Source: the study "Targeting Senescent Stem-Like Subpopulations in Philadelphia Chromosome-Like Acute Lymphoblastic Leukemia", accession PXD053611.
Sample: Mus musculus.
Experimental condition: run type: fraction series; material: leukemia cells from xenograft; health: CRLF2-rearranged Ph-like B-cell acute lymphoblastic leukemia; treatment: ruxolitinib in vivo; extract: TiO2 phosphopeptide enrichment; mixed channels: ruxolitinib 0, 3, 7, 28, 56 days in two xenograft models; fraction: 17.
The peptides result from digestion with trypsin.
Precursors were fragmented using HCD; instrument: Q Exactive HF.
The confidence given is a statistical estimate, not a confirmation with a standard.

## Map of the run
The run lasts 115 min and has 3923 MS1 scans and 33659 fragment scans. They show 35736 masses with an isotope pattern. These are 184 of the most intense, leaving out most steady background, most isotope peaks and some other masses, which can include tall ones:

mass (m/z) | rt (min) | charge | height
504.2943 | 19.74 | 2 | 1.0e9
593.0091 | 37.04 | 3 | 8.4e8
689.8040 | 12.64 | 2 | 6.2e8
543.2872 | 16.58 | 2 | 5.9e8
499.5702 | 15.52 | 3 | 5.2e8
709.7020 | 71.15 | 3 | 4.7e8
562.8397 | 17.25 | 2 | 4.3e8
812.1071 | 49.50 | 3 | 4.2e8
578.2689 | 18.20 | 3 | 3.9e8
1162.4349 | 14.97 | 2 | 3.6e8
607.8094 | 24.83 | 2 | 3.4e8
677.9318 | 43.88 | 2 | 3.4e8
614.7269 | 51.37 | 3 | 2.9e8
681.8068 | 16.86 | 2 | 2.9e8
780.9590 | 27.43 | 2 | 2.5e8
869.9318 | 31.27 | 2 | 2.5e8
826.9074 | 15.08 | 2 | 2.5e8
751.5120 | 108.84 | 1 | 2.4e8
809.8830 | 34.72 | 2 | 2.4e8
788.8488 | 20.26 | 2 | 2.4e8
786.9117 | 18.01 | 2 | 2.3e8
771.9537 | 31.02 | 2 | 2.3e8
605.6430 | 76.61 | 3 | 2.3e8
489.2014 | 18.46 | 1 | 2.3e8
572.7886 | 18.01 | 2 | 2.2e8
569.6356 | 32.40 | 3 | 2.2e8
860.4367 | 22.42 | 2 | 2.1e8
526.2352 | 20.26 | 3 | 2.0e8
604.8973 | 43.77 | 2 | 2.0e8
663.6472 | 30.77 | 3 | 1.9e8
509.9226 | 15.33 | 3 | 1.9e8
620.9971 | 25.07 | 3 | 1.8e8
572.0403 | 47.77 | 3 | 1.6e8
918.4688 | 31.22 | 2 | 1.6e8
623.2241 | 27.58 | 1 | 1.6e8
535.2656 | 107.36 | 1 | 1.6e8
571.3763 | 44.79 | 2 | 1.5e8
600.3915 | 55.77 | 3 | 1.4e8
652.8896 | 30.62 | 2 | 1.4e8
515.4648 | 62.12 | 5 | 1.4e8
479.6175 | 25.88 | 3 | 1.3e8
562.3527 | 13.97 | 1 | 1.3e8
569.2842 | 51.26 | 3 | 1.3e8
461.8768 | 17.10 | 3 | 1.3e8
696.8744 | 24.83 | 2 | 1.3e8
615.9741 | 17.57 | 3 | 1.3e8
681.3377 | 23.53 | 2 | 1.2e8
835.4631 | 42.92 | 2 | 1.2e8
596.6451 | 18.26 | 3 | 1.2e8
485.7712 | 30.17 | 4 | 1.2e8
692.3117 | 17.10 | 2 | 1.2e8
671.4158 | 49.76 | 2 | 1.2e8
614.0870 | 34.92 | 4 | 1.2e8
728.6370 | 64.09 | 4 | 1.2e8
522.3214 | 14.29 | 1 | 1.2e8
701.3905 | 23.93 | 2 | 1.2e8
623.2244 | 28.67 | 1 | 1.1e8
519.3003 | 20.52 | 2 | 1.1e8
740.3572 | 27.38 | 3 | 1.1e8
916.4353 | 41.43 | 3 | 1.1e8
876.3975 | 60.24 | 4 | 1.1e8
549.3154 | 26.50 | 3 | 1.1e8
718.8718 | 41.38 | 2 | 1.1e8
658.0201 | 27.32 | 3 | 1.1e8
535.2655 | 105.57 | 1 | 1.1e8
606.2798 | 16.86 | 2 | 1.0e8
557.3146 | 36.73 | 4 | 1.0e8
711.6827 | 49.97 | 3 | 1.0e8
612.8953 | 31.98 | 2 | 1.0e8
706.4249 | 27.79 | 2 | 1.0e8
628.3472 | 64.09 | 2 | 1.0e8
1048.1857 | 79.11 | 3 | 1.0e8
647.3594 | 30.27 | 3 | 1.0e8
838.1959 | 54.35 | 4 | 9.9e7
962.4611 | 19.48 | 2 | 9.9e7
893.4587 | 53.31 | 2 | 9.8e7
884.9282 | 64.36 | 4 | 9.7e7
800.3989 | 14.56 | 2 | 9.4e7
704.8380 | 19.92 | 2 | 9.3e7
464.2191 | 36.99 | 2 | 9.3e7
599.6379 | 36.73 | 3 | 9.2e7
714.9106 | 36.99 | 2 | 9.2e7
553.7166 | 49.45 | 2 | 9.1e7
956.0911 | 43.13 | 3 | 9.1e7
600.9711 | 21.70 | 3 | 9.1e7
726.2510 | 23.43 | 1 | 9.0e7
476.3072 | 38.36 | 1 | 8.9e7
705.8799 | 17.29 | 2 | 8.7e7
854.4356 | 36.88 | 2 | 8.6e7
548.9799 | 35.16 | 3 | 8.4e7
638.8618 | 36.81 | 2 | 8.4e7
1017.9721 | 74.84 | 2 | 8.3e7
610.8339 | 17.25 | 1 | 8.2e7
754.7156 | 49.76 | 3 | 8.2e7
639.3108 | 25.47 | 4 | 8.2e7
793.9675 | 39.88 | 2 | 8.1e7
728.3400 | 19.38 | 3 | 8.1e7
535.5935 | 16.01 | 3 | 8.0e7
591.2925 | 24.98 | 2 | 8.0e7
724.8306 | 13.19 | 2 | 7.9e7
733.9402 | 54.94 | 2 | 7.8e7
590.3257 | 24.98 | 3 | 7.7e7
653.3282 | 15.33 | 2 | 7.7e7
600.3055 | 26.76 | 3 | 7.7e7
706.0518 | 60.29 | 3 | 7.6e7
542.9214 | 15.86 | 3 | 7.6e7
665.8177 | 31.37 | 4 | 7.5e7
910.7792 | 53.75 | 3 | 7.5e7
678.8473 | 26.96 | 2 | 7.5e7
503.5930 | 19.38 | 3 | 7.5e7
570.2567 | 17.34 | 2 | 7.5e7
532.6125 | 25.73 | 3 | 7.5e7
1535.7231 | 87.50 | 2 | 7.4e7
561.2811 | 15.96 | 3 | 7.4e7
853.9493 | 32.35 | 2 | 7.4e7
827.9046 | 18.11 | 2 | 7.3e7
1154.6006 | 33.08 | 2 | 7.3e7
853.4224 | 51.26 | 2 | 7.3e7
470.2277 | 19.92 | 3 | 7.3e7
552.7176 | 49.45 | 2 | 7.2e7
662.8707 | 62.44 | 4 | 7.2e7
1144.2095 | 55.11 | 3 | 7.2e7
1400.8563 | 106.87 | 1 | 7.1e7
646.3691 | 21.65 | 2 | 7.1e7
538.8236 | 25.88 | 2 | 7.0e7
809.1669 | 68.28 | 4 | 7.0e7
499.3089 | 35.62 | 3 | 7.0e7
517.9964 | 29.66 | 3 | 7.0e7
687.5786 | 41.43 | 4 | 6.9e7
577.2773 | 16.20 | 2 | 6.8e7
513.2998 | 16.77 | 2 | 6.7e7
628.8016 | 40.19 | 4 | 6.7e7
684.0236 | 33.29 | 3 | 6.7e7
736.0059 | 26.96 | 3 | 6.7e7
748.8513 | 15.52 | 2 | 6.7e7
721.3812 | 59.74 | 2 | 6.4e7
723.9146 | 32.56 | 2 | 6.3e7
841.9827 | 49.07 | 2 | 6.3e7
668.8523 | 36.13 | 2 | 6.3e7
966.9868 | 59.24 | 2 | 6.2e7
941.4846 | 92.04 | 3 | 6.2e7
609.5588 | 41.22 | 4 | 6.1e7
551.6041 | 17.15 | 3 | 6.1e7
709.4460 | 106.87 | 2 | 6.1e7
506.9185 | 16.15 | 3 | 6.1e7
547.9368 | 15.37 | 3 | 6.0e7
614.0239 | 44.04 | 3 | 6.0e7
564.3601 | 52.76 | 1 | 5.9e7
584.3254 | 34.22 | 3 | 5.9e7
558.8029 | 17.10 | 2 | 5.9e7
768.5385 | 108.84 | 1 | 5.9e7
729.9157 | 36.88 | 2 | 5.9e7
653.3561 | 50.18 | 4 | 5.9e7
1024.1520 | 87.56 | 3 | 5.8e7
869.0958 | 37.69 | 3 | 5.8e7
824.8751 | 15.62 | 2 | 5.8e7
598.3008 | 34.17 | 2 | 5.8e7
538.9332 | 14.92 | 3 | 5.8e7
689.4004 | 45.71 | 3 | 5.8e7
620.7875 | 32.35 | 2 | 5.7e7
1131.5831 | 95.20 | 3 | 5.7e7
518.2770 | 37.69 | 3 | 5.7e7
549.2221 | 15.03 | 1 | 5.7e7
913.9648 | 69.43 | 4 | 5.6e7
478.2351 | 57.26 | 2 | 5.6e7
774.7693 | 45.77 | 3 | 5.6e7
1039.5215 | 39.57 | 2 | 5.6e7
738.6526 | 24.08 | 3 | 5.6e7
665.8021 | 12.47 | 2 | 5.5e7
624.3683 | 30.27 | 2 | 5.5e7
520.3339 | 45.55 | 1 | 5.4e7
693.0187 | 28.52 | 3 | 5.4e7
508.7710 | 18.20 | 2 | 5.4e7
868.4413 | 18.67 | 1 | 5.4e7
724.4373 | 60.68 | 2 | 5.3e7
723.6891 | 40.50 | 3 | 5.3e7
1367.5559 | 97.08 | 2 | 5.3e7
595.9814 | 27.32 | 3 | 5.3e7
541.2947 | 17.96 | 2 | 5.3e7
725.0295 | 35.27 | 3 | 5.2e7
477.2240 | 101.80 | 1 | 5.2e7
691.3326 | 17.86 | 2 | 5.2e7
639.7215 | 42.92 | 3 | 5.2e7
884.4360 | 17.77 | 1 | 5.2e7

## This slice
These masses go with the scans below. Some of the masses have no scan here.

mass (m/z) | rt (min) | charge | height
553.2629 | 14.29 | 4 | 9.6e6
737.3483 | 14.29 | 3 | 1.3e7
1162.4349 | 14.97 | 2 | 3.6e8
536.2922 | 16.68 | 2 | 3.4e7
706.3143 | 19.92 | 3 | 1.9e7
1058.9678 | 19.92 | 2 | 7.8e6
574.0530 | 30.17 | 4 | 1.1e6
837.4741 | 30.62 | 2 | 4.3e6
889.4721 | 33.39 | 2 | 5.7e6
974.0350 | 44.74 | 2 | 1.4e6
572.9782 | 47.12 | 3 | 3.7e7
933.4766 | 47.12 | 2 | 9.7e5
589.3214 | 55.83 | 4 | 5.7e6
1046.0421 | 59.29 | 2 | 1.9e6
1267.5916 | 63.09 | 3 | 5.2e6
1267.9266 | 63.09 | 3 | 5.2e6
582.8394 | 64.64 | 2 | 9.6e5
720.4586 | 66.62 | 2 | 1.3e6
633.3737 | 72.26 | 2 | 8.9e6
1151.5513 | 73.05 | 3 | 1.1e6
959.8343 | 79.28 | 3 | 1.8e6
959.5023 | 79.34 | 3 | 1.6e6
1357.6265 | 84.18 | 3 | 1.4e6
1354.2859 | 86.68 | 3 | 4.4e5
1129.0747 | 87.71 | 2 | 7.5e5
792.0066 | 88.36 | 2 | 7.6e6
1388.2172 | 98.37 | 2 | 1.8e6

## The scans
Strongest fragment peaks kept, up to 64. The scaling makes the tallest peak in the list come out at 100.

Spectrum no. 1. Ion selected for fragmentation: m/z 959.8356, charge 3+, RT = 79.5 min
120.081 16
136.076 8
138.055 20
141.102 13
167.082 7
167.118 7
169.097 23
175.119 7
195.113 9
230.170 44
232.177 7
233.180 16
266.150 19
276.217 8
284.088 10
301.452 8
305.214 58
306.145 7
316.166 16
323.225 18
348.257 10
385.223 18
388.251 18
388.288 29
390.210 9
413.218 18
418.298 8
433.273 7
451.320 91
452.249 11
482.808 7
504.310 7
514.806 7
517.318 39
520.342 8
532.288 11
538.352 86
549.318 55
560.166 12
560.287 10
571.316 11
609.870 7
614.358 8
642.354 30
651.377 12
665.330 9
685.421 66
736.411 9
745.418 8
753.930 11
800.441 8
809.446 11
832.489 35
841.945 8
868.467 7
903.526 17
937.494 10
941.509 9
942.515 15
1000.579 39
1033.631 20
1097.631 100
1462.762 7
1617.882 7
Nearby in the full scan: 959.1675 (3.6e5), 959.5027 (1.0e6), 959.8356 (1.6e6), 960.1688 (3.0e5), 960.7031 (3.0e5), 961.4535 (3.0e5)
Proposed sequence: (tmtpro)-M(ox)GSK(tmtpro)S(ph)PGNTSQPPAFFSK(tmtpro) with an M+1 precursor
P(correct): 0.60
Next best: (tmtpro)-M(ox)GSK(tmtpro)SPGNT(ph)SQPPAFFSK(tmtpro) with an M+1 precursor, probability 0.15; (tmtpro)-M(ox)GSK(tmtpro)SPGNTS(ph)QPPAFFSK(tmtpro) with an M+1 precursor, probability 0.15
The fragments leave the site open.
Labelled peaks (best match): 451.320 y1 +K(tmtpro), 538.352 y2 +S, 685.421 y3 +F, 832.489 y4 +F, 903.526 y5 +A, 1000.579 y6 +P, 1097.631 y7 +P, 549.318 y7^2, 452.249 b1 +(tmtpro)-M(ox), 514.806 b4^2 +GSK(tmtpro), 520.342 y2-H2O, 141.102 internal PA-CO, 167.118 internal PP-CO, 169.097 internal PA, 195.113 internal PP, 266.150 internal PPA, 316.166 internal PAF, 413.218 internal PPAF, 560.287 internal PPAFF, 120.081 immonium F, 305.214 tag ion

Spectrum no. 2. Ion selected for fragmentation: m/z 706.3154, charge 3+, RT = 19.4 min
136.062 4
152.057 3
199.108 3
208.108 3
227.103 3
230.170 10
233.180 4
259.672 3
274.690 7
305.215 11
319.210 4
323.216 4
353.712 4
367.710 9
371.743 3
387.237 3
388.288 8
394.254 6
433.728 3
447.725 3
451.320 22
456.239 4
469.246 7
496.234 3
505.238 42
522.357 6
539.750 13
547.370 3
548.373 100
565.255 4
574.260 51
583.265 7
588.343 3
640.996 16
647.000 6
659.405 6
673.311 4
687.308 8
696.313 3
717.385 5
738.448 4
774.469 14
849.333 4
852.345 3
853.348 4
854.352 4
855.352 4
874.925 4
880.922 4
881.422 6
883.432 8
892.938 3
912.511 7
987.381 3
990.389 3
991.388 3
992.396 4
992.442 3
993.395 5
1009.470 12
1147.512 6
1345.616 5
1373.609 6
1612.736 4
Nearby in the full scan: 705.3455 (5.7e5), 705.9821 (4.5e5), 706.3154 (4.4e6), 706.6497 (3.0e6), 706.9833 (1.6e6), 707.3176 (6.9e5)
Proposed sequence: (tmtpro)-GRSEC(cam)DS(ph)S(ph)PEPK(tmtpro)
P(correct): 0.99
Labelled peaks: 451.320 y1 +K(tmtpro), 548.373 y2 +P, 274.690 y2^2, 774.469 y4 +PE, 259.672 b2^2 +(tmtpro)-GR, 367.710 b4^2 +SE, 447.725 b5^2 +C(cam), 1009.470 b6 +D, 505.238 b6^2, 659.405 y3-H2O, 588.343 b3-NH3, 717.385 b4-NH3, 992.442 b6-NH3, 496.234 b6-H2O^2, 539.750 b7-H3PO4^2, 199.108 internal PE-CO, 227.103 internal PE, 305.215 tag ion

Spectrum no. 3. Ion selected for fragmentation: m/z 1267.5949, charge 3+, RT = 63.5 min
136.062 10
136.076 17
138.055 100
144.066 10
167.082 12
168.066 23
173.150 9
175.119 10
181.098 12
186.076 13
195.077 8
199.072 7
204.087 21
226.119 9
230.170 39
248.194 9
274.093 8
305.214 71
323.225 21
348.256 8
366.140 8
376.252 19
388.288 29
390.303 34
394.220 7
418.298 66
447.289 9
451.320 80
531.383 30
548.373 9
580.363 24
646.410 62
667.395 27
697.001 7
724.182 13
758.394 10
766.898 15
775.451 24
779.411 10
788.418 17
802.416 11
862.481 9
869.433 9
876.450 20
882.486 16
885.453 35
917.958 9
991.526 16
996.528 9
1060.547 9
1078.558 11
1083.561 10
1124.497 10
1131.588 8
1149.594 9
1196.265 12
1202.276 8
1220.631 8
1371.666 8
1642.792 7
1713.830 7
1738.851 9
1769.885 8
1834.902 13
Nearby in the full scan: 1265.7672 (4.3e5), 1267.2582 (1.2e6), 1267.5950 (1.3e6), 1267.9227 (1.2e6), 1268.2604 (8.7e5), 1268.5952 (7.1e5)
Proposed sequence: (tmtpro)-LLDESESAASS(ph)RAPS(ph)PPPTASNSSNSQSEK(tmtpro) with an M+1 precursor
P(correct): 0.50
Next best: (tmtpro)-LLDESESAAS(ph)SRAPS(ph)PPPTASNSSNSQSEK(tmtpro) with an M+1 precursor, probability 0.45
The fragments leave the site open.
Labelled peaks (best match): 451.320 y1 +K(tmtpro), 580.363 y2 +E, 667.395 y3 +S, 882.486 y5 +SQ, 996.528 y6 +N, 1083.561 y7 +S, 1371.666 y10 +SNS, 869.433 y14^2, 1834.902 y15 +P, 917.958 y15^2, 418.298 b1 +(tmtpro)-L, 531.383 b2 +L, 646.410 b3 +D, 775.451 b4 +E, 862.481 b5 +S, 991.526 b6 +E, 1078.558 b7 +S, 1149.594 b8 +A, 1220.631 b9 +A, 1060.547 b7-H2O, 1131.588 b8-H2O, 766.898 b12-H3PO4^2, 802.416 b13-H3PO4^2, 390.303 a1, 305.214 tag ion

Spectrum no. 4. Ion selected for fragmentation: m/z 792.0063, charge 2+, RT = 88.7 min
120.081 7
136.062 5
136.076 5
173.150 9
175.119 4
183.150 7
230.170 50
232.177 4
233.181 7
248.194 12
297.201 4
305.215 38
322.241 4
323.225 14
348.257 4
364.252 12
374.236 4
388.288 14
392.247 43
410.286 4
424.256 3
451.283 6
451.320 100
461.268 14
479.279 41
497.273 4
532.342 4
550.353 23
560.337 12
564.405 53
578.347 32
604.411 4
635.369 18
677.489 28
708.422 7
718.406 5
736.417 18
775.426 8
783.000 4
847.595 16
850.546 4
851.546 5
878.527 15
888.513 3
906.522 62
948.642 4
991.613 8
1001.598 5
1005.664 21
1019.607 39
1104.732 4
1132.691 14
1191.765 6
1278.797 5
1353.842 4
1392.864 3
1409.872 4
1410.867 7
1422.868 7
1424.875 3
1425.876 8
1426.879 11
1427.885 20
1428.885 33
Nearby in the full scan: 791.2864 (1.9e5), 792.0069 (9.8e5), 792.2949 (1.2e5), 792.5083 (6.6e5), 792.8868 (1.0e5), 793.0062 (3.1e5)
Proposed sequence: (tmtpro)-SSVGTGLLLK(tmtpro)
P(correct): 0.99
Labelled peaks: 451.320 y1 +K(tmtpro), 564.405 y2 +L, 677.489 y3 +L, 847.595 y5 +GL, 948.642 y6 +T, 1005.664 y7 +G, 1104.732 y8 +V, 1191.765 y9 +S, 392.247 b1 +(tmtpro)-S, 479.279 b2 +S, 578.347 b3 +V, 635.369 b4 +G, 736.417 b5 +T, 906.522 b7 +GL, 1019.607 b8 +L, 1132.691 b9 +L, 461.268 b2-H2O, 560.337 b3-H2O, 718.406 b5-H2O, 775.426 b6-H2O, 888.513 b7-H2O, 1001.598 b8-H2O, 364.252 a1, 451.283 a2, 550.353 a3, 708.422 a5, 878.527 a7, 991.613 a8, 783.000 p-H2O^2, 305.215 tag ion

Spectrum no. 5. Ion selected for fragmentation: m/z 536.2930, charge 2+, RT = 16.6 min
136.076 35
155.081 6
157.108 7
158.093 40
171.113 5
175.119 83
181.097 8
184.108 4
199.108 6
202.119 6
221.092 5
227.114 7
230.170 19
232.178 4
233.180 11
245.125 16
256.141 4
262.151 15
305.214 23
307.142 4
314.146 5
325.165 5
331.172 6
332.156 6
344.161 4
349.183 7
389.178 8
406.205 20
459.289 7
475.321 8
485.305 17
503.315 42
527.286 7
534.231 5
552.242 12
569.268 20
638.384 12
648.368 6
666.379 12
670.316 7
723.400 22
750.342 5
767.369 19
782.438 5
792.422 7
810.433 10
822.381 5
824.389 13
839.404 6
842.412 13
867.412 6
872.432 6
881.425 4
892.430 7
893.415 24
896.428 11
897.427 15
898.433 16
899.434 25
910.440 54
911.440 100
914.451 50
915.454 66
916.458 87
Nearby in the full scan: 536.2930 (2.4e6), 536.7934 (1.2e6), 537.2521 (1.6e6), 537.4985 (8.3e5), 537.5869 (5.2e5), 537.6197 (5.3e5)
Proposed sequence: (tmtpro)-PTYGSSR
P(correct): 0.99
Labelled peaks: 175.119 y1 +R, 262.151 y2 +S, 349.183 y3 +S, 406.205 y4 +G, 569.268 y5 +Y, 670.316 y6 +T, 503.315 b2 +(tmtpro)-PT, 666.379 b3 +Y, 723.400 b4 +G, 810.433 b5 +S, 157.108 y1-H2O, 158.093 y1-NH3, 245.125 y2-NH3, 331.172 y3-H2O, 332.156 y3-NH3, 389.178 y4-NH3, 552.242 y5-NH3, 485.305 b2-H2O, 648.368 b3-H2O, 792.422 b5-H2O, 475.321 a2, 638.384 a3, 782.438 a5, 527.286 p-H2O^2, 136.076 immonium Y, 305.214 tag ion

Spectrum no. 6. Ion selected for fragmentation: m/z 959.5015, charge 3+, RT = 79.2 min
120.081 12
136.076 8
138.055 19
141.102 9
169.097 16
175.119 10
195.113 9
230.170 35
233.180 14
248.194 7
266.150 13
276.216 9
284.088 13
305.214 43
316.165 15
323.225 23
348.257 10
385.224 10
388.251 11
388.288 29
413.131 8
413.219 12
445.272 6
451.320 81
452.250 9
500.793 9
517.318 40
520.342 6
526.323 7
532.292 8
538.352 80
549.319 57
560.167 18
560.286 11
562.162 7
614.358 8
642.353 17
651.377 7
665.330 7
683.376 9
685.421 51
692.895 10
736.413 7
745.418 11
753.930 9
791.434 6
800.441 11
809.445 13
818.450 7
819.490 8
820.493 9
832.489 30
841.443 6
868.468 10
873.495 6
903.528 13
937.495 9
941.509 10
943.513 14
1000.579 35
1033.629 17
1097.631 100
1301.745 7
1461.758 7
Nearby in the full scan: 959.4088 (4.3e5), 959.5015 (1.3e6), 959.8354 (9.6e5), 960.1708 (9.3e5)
Proposed sequence: (tmtpro)-M(ox)GSK(tmtpro)S(ph)PGNTSQPPAFFSK(tmtpro)
P(correct): 0.70
Next best: (tmtpro)-M(ox)GS(ph)K(tmtpro)SPGNTSQPPAFFSK(tmtpro), probability 0.20
The fragments leave the site open.
Labelled peaks (best match): 451.320 y1 +K(tmtpro), 538.352 y2 +S, 685.421 y3 +F, 832.489 y4 +F, 903.528 y5 +A, 1000.579 y6 +P, 500.793 y6^2, 1097.631 y7 +P, 549.319 y7^2, 841.443 y13^2, 452.250 b1 +(tmtpro)-M(ox), 520.342 y2-H2O, 445.272 b2-CH4SO, 683.376 b8-H3PO4^2, 141.102 internal PA-CO, 169.097 internal PA, 195.113 internal PP, 266.150 internal PPA, 316.165 internal PAF, 413.219 internal PPAF, 560.286 internal PPAFF, 120.081 immonium F, 305.214 tag ion

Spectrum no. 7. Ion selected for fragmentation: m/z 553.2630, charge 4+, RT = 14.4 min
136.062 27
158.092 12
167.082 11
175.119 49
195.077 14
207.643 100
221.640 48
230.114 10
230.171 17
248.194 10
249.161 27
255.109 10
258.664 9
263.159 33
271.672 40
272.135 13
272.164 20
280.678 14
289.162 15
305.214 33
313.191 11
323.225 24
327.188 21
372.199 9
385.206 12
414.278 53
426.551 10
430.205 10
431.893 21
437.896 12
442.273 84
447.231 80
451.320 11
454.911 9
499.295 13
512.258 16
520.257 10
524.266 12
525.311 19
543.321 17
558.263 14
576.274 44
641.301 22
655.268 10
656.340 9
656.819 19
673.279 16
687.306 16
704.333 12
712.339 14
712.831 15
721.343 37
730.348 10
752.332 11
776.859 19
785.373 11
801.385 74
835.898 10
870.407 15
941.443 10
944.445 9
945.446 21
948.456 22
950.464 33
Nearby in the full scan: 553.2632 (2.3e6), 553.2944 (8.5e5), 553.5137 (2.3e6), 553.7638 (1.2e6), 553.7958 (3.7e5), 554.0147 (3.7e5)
Proposed sequence: (tmtpro)-HTQENTRAS(ph)PQEGTNR
P(correct): 0.95
Labelled peaks: 175.119 y1 +R, 289.162 y2 +N, 447.231 y4 +GT, 576.274 y5 +E, 704.333 y6 +Q, 801.385 y7 +P, 442.273 b1 +(tmtpro)-H, 221.640 b1^2, 543.321 b2 +T, 272.164 b2^2, 641.301 b14^3, 158.092 y1-NH3, 272.135 y2-NH3, 372.199 y3-H2O, 430.205 y4-NH3, 558.263 y5-H2O, 687.306 y6-NH3, 870.407 y8-H3PO4, 941.443 y9-H3PO4, 656.819 y12-H3PO4^2, 721.343 y13-H3PO4^2, 785.373 y14-H3PO4^2, 835.898 y15-H3PO4^2, 525.311 b2-H2O, 263.159 b2-H2O^2, 327.188 b3-H2O^2, 656.340 b9-H3PO4^2, 414.278 a1, 230.114 internal TQ, 305.214 tag ion

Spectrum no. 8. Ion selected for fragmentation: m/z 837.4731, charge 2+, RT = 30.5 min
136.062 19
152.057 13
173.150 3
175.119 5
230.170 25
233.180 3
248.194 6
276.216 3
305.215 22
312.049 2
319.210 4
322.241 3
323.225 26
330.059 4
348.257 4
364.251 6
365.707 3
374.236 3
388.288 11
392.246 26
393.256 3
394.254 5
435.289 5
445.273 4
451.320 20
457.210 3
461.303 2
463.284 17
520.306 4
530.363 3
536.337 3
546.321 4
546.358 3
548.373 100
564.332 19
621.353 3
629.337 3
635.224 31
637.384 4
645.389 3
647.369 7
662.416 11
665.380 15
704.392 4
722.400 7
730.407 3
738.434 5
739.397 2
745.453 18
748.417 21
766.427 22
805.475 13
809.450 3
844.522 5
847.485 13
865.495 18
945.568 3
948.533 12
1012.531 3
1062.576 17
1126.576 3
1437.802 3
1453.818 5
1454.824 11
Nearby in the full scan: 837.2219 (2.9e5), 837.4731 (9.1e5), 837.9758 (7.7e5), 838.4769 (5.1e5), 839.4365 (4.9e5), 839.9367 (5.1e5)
Proposed sequence: (tmtpro)-SATTTVM(ox)NPK(tmtpro)
P(correct): 0.99
Labelled peaks: 451.320 y1 +K(tmtpro), 548.373 y2 +P, 662.416 y3 +N, 809.450 y4 +M(ox), 392.246 b1 +(tmtpro)-S, 463.284 b2 +A, 564.332 b3 +T, 665.380 b4 +T, 766.427 b5 +T, 865.495 b6 +V, 1012.531 b7 +M(ox), 1126.576 b8 +N, 530.363 y2-H2O, 645.389 y3-NH3, 745.453 y4-CH4SO, 844.522 y5-CH4SO, 945.568 y6-CH4SO, 445.273 b2-H2O, 546.321 b3-H2O, 647.369 b4-H2O, 748.417 b5-H2O, 847.485 b6-H2O, 948.533 b7-CH4SO, 1062.576 b8-CH4SO, 364.251 a1, 435.289 a2, 536.337 a3, 637.384 a4, 738.434 a5, 805.475 p-CH4SO^2, 305.215 tag ion

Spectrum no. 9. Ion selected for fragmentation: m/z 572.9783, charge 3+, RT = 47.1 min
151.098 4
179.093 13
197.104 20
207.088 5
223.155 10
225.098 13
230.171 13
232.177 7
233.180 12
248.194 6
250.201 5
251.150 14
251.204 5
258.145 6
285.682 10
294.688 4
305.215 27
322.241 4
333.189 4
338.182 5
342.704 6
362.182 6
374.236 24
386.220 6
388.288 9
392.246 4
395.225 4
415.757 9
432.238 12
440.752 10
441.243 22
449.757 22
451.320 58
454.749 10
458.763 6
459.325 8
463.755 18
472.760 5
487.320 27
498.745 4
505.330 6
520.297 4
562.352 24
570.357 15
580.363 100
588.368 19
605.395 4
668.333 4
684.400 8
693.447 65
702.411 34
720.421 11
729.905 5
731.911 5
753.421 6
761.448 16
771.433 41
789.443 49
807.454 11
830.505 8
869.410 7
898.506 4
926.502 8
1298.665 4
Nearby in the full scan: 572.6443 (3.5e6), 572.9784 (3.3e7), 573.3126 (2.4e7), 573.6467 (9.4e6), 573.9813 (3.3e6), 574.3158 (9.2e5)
Proposed sequence: (tmtpro)-SLT(ph)NSHLEK(tmtpro)
P(correct): 0.75
Next best: (tmtpro)-S(ph)LTNSHLEK(tmtpro), probability 0.20
The fragments leave the site open.
Labelled peaks (best match): 451.320 y1 +K(tmtpro), 580.363 y2 +E, 693.447 y3 +L, 830.505 y4 +H, 415.757 y4^2, 392.246 b1 +(tmtpro)-S, 505.330 b2 +L, 562.352 y2-H2O, 487.320 b2-H2O, 588.368 b3-H3PO4, 668.333 b3-H2O, 702.411 b4-H3PO4, 789.443 b5-H3PO4, 869.410 b5-H2O, 926.502 b6-H3PO4, 463.755 b6-H3PO4^2, 520.297 b7-H3PO4^2, 197.104 internal SH-CO, 207.088 internal SH-H2O, 223.155 internal HL-CO, 225.098 internal SH, 251.150 internal HL, 338.182 internal SHL, 305.215 tag ion

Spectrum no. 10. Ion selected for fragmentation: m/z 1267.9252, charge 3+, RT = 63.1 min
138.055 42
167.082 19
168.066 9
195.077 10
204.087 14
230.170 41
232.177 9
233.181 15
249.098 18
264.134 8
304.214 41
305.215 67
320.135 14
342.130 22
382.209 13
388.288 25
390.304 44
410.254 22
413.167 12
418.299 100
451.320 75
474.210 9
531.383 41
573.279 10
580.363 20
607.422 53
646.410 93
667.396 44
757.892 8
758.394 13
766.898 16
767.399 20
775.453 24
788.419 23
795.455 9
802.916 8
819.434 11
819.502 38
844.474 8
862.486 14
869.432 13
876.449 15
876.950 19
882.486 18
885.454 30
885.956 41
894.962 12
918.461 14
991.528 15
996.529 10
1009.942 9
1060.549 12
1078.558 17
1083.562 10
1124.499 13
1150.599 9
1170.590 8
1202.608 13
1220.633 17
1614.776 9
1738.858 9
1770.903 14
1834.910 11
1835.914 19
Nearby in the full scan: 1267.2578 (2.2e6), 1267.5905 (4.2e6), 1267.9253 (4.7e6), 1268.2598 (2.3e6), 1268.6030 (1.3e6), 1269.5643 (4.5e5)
Proposed sequence: (tmtpro)-LLDESESAASS(ph)RAPS(ph)PPPTASNSSNSQSEK(tmtpro) with an M+2 precursor
P(correct): 0.55
Next best: (tmtpro)-LLDESESAAS(ph)SRAPS(ph)PPPTASNSSNSQSEK(tmtpro) with an M+2 precursor, probability 0.40
The fragments leave the site open.
Labelled peaks (best match): 451.320 y1 +K(tmtpro), 580.363 y2 +E, 667.396 y3 +S, 795.455 y4 +Q, 882.486 y5 +S, 996.529 y6 +N, 1083.562 y7 +S, 1170.590 y8 +S, 869.432 y14^2, 1834.910 y15 +P, 418.299 b1 +(tmtpro)-L, 531.383 b2 +L, 646.410 b3 +D, 775.453 b4 +E, 862.486 b5 +S, 991.528 b6 +E, 1078.558 b7 +S, 1220.633 b9 +AA, 844.474 b5-H2O, 1060.549 b7-H2O, 766.898 b12-H3PO4^2, 390.304 a1, 305.215 tag ion, 767.399 b12-H3PO4^2 isotope, 1835.914 y15 isotope

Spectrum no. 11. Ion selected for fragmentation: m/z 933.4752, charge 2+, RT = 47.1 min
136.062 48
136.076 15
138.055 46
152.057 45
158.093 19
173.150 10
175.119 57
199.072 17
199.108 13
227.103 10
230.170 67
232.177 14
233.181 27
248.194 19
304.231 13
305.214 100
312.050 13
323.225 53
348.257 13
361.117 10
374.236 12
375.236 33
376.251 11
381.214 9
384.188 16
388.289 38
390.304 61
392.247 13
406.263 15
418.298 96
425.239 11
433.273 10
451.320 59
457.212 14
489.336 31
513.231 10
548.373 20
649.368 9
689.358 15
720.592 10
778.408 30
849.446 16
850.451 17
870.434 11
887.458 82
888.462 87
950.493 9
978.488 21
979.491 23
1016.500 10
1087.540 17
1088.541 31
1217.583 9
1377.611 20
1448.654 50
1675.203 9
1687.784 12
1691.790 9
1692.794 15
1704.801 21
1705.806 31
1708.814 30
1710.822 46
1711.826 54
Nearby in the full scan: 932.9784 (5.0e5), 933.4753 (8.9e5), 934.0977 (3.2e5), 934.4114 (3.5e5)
Proposed sequence: (tmtpro)-LAC(cam)EAEPTGQESLR with an M+1 precursor
P(correct): 0.99
Labelled peaks: 175.119 y1 +R, 375.236 y3 +SL, 689.358 y6 +GQE, 887.458 y8 +PT, 1016.500 y9 +E, 1087.540 y10 +A, 418.298 b1 +(tmtpro)-L, 489.336 b2 +A, 649.368 b3 +C(cam), 778.408 b4 +E, 849.446 b5 +A, 978.488 b6 +E, 158.093 y1-NH3, 870.434 y8-NH3, 390.304 a1, 950.493 a6, 361.117 internal AC(cam)E, 384.188 internal PTGQ, 513.231 internal PTGQE, 305.214 tag ion, 850.451 b5 isotope, 888.462 y8 isotope, 979.491 b6 isotope, 1088.541 y10 isotope

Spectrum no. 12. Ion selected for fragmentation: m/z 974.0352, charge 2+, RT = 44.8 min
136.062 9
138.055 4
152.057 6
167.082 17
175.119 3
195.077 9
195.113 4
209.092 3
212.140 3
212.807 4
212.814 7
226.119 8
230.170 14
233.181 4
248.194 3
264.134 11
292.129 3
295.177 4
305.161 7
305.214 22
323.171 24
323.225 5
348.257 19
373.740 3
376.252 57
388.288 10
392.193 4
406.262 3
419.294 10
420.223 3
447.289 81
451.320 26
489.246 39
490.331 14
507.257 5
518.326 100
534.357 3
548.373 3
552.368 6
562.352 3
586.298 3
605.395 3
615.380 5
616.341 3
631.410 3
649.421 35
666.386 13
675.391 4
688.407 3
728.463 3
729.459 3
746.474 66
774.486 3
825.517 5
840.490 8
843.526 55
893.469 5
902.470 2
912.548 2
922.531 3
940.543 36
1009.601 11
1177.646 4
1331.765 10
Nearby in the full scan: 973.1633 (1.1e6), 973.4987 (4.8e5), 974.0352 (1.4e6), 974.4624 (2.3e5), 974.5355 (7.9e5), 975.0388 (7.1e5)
Proposed sequence: (tmtpro)-AAAPPQPS(ph)PPPTK(tmtpro)
P(correct): 0.99
Labelled peaks: 451.320 y1 +K(tmtpro), 552.368 y2 +T, 649.421 y3 +P, 746.474 y4 +P, 843.526 y5 +P, 376.252 b1 +(tmtpro)-A, 447.289 b2 +A, 518.326 b3 +A, 615.380 b4 +P, 840.490 b6 +PQ, 534.357 y2-H2O, 631.410 y3-H2O, 728.463 y4-H2O, 825.517 y5-H2O, 912.548 y6-H3PO4, 1009.601 y7-H3PO4, 1331.765 y10-H3PO4, 666.386 y10-H3PO4^2, 348.257 a1, 419.294 a2, 490.331 a3, 195.113 internal PP, 226.119 internal PQ, 323.171 internal PPQ, 420.223 internal PPQP, 305.214 tag ion

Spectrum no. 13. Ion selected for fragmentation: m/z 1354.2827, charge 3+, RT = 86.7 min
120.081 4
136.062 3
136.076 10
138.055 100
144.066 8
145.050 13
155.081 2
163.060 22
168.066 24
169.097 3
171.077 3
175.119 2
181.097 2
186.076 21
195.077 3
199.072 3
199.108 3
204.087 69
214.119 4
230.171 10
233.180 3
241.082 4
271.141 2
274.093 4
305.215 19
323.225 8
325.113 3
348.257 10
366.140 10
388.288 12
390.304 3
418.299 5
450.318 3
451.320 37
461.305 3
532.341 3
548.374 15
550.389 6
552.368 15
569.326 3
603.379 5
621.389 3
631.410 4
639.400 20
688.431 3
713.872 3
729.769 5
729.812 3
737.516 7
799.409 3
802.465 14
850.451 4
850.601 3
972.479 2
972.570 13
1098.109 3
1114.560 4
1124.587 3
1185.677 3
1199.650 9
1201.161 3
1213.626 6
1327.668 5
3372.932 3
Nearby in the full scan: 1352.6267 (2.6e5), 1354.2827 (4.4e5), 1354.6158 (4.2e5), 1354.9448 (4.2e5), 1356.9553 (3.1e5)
Proposed sequence: (tmtpro)-LN(HexNAc2Hex9)DTYVNVGLYSTK(tmtpro) with an M+1 precursor
P(correct): 0.90
Labelled peaks: 451.320 y1 +K(tmtpro), 552.368 y2 +T, 639.400 y3 +S, 802.465 y4 +Y, 972.570 y6 +GL, 1185.677 y8 +NV, 418.299 b1 +(tmtpro)-L, 532.341 b2 +N, 1124.587 b7, 621.389 y3-H2O, 390.304 a1, 138.055 HexNAc fragment, 144.066 HexNAc fragment, 168.066 HexNAc-2H2O, 186.076 HexNAc-H2O, 204.087 HexNAc, 366.140 HexHexNAc, 1098.109 Y0^2, 1199.650 Y1^2, 214.119 internal VN, 271.141 internal NVG, 136.076 immonium Y, 305.215 tag ion

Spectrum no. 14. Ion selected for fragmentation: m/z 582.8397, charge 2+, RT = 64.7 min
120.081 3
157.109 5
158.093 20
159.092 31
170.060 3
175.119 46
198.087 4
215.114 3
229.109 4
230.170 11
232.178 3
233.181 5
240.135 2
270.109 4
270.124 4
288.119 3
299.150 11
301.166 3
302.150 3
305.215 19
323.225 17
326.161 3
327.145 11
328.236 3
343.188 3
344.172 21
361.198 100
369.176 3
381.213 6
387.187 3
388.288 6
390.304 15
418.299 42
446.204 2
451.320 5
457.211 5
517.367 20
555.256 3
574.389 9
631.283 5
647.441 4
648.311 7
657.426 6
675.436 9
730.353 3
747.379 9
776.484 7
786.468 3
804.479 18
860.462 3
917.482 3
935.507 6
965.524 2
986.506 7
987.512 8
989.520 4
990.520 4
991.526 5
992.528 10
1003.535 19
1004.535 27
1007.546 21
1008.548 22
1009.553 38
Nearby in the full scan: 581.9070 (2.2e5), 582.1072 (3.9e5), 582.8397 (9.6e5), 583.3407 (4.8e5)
Proposed sequence: (tmtpro)-LVGTEWR
P(correct): 0.99
Labelled peaks: 175.119 y1 +R, 361.198 y2 +W, 648.311 y5 +GTE, 747.379 y6 +V, 418.299 b1 +(tmtpro)-L, 517.367 b2 +V, 574.389 b3 +G, 675.436 b4 +T, 804.479 b5 +E, 157.109 y1-H2O, 158.093 y1-NH3, 343.188 y2-H2O, 344.172 y2-NH3, 631.283 y5-NH3, 730.353 y6-NH3, 657.426 b4-H2O, 786.468 b5-H2O, 390.304 a1, 647.441 a4, 776.484 a5, 270.109 internal GTE-H2O, 288.119 internal GTE, 387.187 internal VGTE, 159.092 immonium W, 305.215 tag ion

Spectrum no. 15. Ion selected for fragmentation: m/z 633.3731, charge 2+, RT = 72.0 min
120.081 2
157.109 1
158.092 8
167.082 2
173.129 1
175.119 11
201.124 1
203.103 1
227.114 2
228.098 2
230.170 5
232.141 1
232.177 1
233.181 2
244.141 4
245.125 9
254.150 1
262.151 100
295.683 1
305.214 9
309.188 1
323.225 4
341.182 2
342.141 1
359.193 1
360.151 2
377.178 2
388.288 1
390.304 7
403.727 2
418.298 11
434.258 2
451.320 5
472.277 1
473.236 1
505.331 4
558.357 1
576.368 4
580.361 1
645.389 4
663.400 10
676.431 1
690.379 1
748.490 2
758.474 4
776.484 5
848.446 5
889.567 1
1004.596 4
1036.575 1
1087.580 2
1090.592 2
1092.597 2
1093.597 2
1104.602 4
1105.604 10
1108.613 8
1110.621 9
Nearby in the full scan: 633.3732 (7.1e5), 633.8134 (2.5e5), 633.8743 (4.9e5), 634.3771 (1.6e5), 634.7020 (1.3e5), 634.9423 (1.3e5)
Proposed sequence: (tmtpro)-ISASLLDSR
P(correct): 0.99
Labelled peaks: 175.119 y1 +R, 262.151 y2 +S, 377.178 y3 +D, 690.379 y6 +SLL, 848.446 y8 +SA, 418.298 b1 +(tmtpro)-I, 505.331 b2 +S, 576.368 b3 +A, 663.400 b4 +S, 776.484 b5 +L, 889.567 b6 +L, 1004.596 b7 +D, 157.109 y1-H2O, 158.092 y1-NH3, 244.141 y2-H2O, 245.125 y2-NH3, 360.151 y3-NH3, 473.236 y4-NH3, 558.357 b3-H2O, 645.389 b4-H2O, 758.474 b5-H2O, 390.304 a1, 748.490 a5, 173.129 internal SL-CO, 201.124 internal SL, 359.193 internal SASL, 305.214 tag ion

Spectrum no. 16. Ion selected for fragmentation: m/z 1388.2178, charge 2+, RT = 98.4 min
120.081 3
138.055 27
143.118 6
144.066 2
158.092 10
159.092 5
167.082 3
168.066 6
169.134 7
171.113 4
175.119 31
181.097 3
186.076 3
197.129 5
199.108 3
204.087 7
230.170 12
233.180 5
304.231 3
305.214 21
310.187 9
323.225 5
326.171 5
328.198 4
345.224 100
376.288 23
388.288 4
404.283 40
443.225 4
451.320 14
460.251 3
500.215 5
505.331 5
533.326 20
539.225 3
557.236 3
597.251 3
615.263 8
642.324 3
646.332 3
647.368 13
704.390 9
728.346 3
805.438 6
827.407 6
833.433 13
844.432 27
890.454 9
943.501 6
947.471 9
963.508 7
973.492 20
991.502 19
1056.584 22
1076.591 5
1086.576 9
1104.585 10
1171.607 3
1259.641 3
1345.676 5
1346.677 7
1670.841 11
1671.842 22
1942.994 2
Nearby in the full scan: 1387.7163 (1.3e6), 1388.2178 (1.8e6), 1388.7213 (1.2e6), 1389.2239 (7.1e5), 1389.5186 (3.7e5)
Proposed sequence: (tmtpro)-VENGEGTIPVESSDIVPTWDGIR with an M+1 precursor
P(correct): 0.99
Labelled peaks: 175.119 y1 +R, 345.224 y3 +GI, 460.251 y4 +D, 646.332 y5 +W, 844.432 y7 +PT, 943.501 y8 +V, 1056.584 y9 +I, 1171.607 y10 +D, 1345.676 y12 +SS, 1670.841 y15 +PVE, 404.283 b1 +(tmtpro)-V, 533.326 b2 +E, 647.368 b3 +N, 704.390 b4 +G, 833.433 b5 +E, 890.454 b6 +G, 991.502 b7 +T, 1104.585 b8 +I, 158.092 y1-NH3, 328.198 y3-NH3, 443.225 y4-NH3, 827.407 y7-NH3, 973.492 b7-H2O, 1086.576 b8-H2O, 376.288 a1, 505.331 a2, 805.438 a5, 963.508 a7, 1076.591 a8, 143.118 internal GI-CO, 169.134 internal PV-CO, 171.113 internal GI, 181.097 internal PT-H2O, 197.129 internal PV, 199.108 internal PT, 326.171 internal PVE, 500.215 internal PTWD, 557.236 internal PTWDG, 615.263 internal PVESSD, 159.092 immonium W, 305.214 tag ion, 1346.677 y12 isotope, 1671.842 y15 isotope

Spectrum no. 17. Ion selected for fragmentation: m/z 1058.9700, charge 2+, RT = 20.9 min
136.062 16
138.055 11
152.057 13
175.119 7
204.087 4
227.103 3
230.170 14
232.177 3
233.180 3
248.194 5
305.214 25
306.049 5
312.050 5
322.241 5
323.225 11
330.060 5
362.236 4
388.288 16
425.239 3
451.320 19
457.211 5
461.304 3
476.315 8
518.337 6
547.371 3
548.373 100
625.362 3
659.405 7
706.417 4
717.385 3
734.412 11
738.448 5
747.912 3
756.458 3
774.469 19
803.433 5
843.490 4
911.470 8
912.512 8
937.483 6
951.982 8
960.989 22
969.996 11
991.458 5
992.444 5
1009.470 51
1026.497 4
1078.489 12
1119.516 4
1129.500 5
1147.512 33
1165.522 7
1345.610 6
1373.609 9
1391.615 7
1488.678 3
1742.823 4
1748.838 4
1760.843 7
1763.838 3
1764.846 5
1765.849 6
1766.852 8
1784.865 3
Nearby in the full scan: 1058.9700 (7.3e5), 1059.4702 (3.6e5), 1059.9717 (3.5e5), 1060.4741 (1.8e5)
Same neutral mass as scan 2, at another charge. The peaks in common include that scan's b6, y1, y2 and y4.
Proposed sequence: (tmtpro)-GRSEC(cam)DS(ph)S(ph)PEPK(tmtpro)
P(correct): 0.99
Labelled peaks: 451.320 y1 +K(tmtpro), 548.373 y2 +P, 774.469 y4 +PE, 362.236 b1 +(tmtpro)-G, 518.337 b2 +R, 734.412 b4 +SE, 1009.470 b6 +C(cam)D, 659.405 y3-H2O, 756.458 y4-H2O, 843.490 y5-H3PO4, 717.385 b4-NH3, 991.458 b6-H2O, 992.444 b6-NH3, 1078.489 b7-H3PO4, 706.417 a4, 305.214 tag ion

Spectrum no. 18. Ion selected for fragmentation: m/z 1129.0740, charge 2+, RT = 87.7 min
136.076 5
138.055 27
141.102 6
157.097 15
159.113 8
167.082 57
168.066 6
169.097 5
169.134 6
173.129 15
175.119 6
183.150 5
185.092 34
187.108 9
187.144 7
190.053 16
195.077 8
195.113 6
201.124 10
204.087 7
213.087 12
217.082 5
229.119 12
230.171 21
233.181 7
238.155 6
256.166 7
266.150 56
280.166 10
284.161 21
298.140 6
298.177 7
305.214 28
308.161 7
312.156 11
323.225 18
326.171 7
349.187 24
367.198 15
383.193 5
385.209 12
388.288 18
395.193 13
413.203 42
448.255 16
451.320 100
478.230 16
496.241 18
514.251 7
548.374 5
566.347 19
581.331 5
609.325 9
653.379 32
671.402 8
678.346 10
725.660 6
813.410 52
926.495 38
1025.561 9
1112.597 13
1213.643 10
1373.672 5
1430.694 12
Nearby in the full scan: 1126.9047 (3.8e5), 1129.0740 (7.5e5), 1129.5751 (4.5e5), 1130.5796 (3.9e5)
Proposed sequence: SLPSVETLGC(cam)TSVIC(cam)SDK(tmtpro)
P(correct): 0.95
Next best: SLPSEVTLGC(cam)TSVIC(cam)SDK(tmtpro), probability 0.05
Two adjacent residues could be the other way round.
Labelled peaks (best match): 451.320 y1 +K(tmtpro), 566.347 y2 +D, 653.379 y3 +S, 813.410 y4 +C(cam), 926.495 y5 +I, 1025.561 y6 +V, 1112.597 y7 +S, 1213.643 y8 +T, 1373.672 y9 +C(cam), 1430.694 y10 +G, 201.124 b2 +SL, 298.177 b3 +P, 385.209 b4 +S, 280.166 b3-H2O, 367.198 b4-H2O, 173.129 a2, 266.150 internal PSV-H2O, 284.161 internal PSV, 413.203 internal PSVE, 514.251 internal PSVET, 305.214 tag ion

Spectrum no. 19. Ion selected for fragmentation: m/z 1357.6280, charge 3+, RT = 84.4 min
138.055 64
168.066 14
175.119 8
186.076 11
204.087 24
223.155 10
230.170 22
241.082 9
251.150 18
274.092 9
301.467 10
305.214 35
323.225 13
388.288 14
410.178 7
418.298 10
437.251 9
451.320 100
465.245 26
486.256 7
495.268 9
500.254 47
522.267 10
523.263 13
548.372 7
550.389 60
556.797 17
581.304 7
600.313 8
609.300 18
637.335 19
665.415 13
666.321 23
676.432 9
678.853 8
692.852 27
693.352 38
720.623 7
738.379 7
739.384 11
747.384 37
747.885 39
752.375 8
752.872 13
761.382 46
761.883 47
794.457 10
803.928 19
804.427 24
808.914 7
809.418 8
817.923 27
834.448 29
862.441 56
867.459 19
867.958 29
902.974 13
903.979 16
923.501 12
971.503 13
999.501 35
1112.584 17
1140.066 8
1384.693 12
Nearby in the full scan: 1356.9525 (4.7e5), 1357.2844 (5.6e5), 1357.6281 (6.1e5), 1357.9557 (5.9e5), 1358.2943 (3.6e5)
Proposed sequence: unidentified

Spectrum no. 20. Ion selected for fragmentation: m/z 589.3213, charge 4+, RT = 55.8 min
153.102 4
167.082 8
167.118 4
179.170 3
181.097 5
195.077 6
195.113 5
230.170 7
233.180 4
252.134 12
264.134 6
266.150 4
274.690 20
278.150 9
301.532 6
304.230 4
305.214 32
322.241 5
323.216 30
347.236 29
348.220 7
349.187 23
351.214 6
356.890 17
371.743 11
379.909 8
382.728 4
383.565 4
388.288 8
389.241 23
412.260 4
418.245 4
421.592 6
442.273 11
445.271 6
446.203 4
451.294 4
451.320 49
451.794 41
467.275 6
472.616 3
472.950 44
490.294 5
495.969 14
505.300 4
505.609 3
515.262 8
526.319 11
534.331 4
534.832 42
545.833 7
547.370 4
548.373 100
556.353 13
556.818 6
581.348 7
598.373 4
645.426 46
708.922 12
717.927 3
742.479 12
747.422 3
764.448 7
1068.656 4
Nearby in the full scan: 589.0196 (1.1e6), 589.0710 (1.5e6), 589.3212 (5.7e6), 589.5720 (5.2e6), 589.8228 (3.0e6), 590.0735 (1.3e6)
Proposed sequence: none found

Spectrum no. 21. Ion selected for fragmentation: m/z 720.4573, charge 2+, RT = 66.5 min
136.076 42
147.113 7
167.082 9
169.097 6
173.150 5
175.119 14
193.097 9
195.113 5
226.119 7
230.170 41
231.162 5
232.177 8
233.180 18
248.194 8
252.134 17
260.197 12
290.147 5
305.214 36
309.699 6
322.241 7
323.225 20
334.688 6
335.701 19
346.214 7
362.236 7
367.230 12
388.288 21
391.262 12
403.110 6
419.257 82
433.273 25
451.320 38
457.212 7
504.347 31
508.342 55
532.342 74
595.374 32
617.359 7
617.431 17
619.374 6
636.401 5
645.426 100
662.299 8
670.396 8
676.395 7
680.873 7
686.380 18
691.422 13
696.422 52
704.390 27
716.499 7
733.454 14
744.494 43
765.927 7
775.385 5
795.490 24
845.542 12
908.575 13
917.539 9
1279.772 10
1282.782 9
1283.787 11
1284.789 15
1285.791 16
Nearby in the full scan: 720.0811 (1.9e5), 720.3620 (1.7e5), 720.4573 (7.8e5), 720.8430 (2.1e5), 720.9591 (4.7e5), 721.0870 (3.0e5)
Proposed sequence: (tmtpro)-NLLVTSGK(tmtpro)
P(correct): 0.99
Labelled peaks: 451.320 y1 +K(tmtpro), 508.342 y2 +G, 595.374 y3 +S, 696.422 y4 +T, 795.490 y5 +V, 908.575 y6 +L, 419.257 b1 +(tmtpro)-N, 532.342 b2 +L, 645.426 b3 +L, 744.494 b4 +V, 845.542 b5 +T, 391.262 a1, 504.347 a2, 617.431 a3, 716.499 a4, 305.214 tag ion

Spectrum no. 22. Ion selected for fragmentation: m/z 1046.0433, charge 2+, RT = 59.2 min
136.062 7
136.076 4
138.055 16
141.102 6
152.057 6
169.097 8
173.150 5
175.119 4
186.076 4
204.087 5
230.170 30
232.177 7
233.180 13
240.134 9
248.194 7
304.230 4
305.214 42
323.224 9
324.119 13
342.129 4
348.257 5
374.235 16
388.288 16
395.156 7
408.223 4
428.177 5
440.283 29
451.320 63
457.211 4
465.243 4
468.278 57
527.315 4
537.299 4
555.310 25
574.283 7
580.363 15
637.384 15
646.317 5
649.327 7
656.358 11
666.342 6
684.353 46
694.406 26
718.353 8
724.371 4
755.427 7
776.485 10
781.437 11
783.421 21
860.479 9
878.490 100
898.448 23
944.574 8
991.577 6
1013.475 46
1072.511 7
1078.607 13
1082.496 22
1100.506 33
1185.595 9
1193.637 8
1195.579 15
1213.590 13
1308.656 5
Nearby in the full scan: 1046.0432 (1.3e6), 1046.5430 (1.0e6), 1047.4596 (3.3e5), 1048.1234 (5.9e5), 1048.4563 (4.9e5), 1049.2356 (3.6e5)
Proposed sequence: (tmtpro)-YSEVDDSLPSGGEK(tmtpro)
P(correct): 0.99
Labelled peaks: 451.320 y1 +K(tmtpro), 580.363 y2 +E, 637.384 y3 +G, 694.406 y4 +G, 781.437 y5 +S, 878.490 y6 +P, 991.577 y7 +L, 1078.607 y8 +S, 1193.637 y9 +D, 1308.656 y10 +D, 468.278 b1 +(tmtpro)-Y, 555.310 b2 +S, 684.353 b3 +E, 783.421 b4 +V, 898.448 b5 +D, 1013.475 b6 +D, 1100.506 b7 +S, 1213.590 b8 +L, 860.479 y6-H2O, 646.317 y10-NH3^2, 537.299 b2-H2O, 666.342 b3-H2O, 1082.496 b7-H2O, 1195.579 b8-H2O, 440.283 a1, 527.315 a2, 656.358 a3, 755.427 a4, 1072.511 a7, 1185.595 a8, 428.177 internal PSGGE, 136.076 immonium Y, 305.214 tag ion

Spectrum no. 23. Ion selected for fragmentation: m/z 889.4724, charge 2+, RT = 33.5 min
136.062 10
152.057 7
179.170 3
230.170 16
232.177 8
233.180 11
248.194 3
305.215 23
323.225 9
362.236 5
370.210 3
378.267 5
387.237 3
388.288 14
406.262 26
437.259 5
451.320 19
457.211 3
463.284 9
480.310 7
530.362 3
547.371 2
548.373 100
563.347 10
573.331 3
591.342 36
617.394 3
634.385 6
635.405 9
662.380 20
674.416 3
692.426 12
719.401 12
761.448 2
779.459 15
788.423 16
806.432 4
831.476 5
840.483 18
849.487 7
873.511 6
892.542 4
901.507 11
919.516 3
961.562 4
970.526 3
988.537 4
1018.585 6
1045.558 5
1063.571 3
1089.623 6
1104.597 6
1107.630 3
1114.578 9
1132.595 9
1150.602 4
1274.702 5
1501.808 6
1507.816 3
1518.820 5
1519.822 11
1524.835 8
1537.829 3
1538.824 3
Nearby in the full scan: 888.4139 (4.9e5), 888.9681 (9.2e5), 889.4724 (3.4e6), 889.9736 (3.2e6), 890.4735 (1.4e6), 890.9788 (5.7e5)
Proposed sequence: (tmtpro)-TGQAGS(ph)LSGSPK(tmtpro)
P(correct): 0.85
Next best: (tmtpro)-TGQAGSLS(ph)GSPK(tmtpro), probability 0.15
The fragments leave the site open.
Labelled peaks (best match): 451.320 y1 +K(tmtpro), 548.373 y2 +P, 635.405 y3 +S, 692.426 y4 +G, 779.459 y5 +S, 892.542 y6 +L, 406.262 b1 +(tmtpro)-T, 463.284 b2 +G, 591.342 b3 +Q, 662.380 b4 +A, 719.401 b5 +G, 530.362 y2-H2O, 617.394 y3-H2O, 674.416 y4-H2O, 761.448 y5-H2O, 961.562 y7-H3PO4, 1018.585 y8-H3PO4, 1089.623 y9-H3PO4, 1274.702 y11-H3PO4, 573.331 b3-H2O, 788.423 b6-H3PO4, 901.507 b7-H3PO4, 988.537 b8-H3PO4, 1045.558 b9-H3PO4, 1132.595 b10-H3PO4, 378.267 a1, 563.347 a3, 634.385 a4, 840.483 p-H3PO4^2, 305.215 tag ion

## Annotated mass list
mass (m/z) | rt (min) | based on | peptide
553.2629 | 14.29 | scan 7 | (tmtpro)-HTQENTRAS(ph)PQEGTNR
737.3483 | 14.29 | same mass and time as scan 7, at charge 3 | (tmtpro)-HTQENTRAS(ph)PQEGTNR
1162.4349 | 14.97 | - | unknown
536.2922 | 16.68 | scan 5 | (tmtpro)-PTYGSSR
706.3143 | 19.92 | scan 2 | (tmtpro)-GRSEC(cam)DS(ph)S(ph)PEPK(tmtpro)
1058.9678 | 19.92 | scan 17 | (tmtpro)-GRSEC(cam)DS(ph)S(ph)PEPK(tmtpro)
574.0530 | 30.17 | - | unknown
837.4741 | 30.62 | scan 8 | (tmtpro)-SATTTVM(ox)NPK(tmtpro)
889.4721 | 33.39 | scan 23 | (tmtpro)-TGQAGS(ph)LSGSPK(tmtpro) (site uncertain)
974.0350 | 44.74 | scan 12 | (tmtpro)-AAAPPQPS(ph)PPPTK(tmtpro)
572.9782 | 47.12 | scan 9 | (tmtpro)-SLT(ph)NSHLEK(tmtpro) (site uncertain)
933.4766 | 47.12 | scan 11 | (tmtpro)-LAC(cam)EAEPTGQESLR with an M+1 precursor
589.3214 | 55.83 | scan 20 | unknown
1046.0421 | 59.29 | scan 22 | (tmtpro)-YSEVDDSLPSGGEK(tmtpro)
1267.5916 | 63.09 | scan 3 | (tmtpro)-LLDESESAASS(ph)RAPS(ph)PPPTASNSSNSQSEK(tmtpro) with an M+1 precursor (site uncertain)
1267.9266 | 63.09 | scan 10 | (tmtpro)-LLDESESAASS(ph)RAPS(ph)PPPTASNSSNSQSEK(tmtpro) with an M+2 precursor (site uncertain)
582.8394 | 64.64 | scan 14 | (tmtpro)-LVGTEWR
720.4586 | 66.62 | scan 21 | (tmtpro)-NLLVTSGK(tmtpro)
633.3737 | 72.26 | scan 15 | (tmtpro)-ISASLLDSR
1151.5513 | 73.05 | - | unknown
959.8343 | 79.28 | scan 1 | (tmtpro)-M(ox)GSK(tmtpro)S(ph)PGNTSQPPAFFSK(tmtpro) with an M+1 precursor (site uncertain)
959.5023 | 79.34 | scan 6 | (tmtpro)-M(ox)GSK(tmtpro)S(ph)PGNTSQPPAFFSK(tmtpro) (site uncertain)
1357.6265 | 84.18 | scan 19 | unknown
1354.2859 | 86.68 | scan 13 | (tmtpro)-LN(HexNAc2Hex9)DTYVNVGLYSTK(tmtpro) with an M+1 precursor
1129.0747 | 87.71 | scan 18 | SLPSVETLGC(cam)TSVIC(cam)SDK(tmtpro)
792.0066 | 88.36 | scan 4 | (tmtpro)-SSVGTGLLLK(tmtpro)
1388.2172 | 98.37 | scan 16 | (tmtpro)-VENGEGTIPVESSDIVPTWDGIR with an M+1 precursor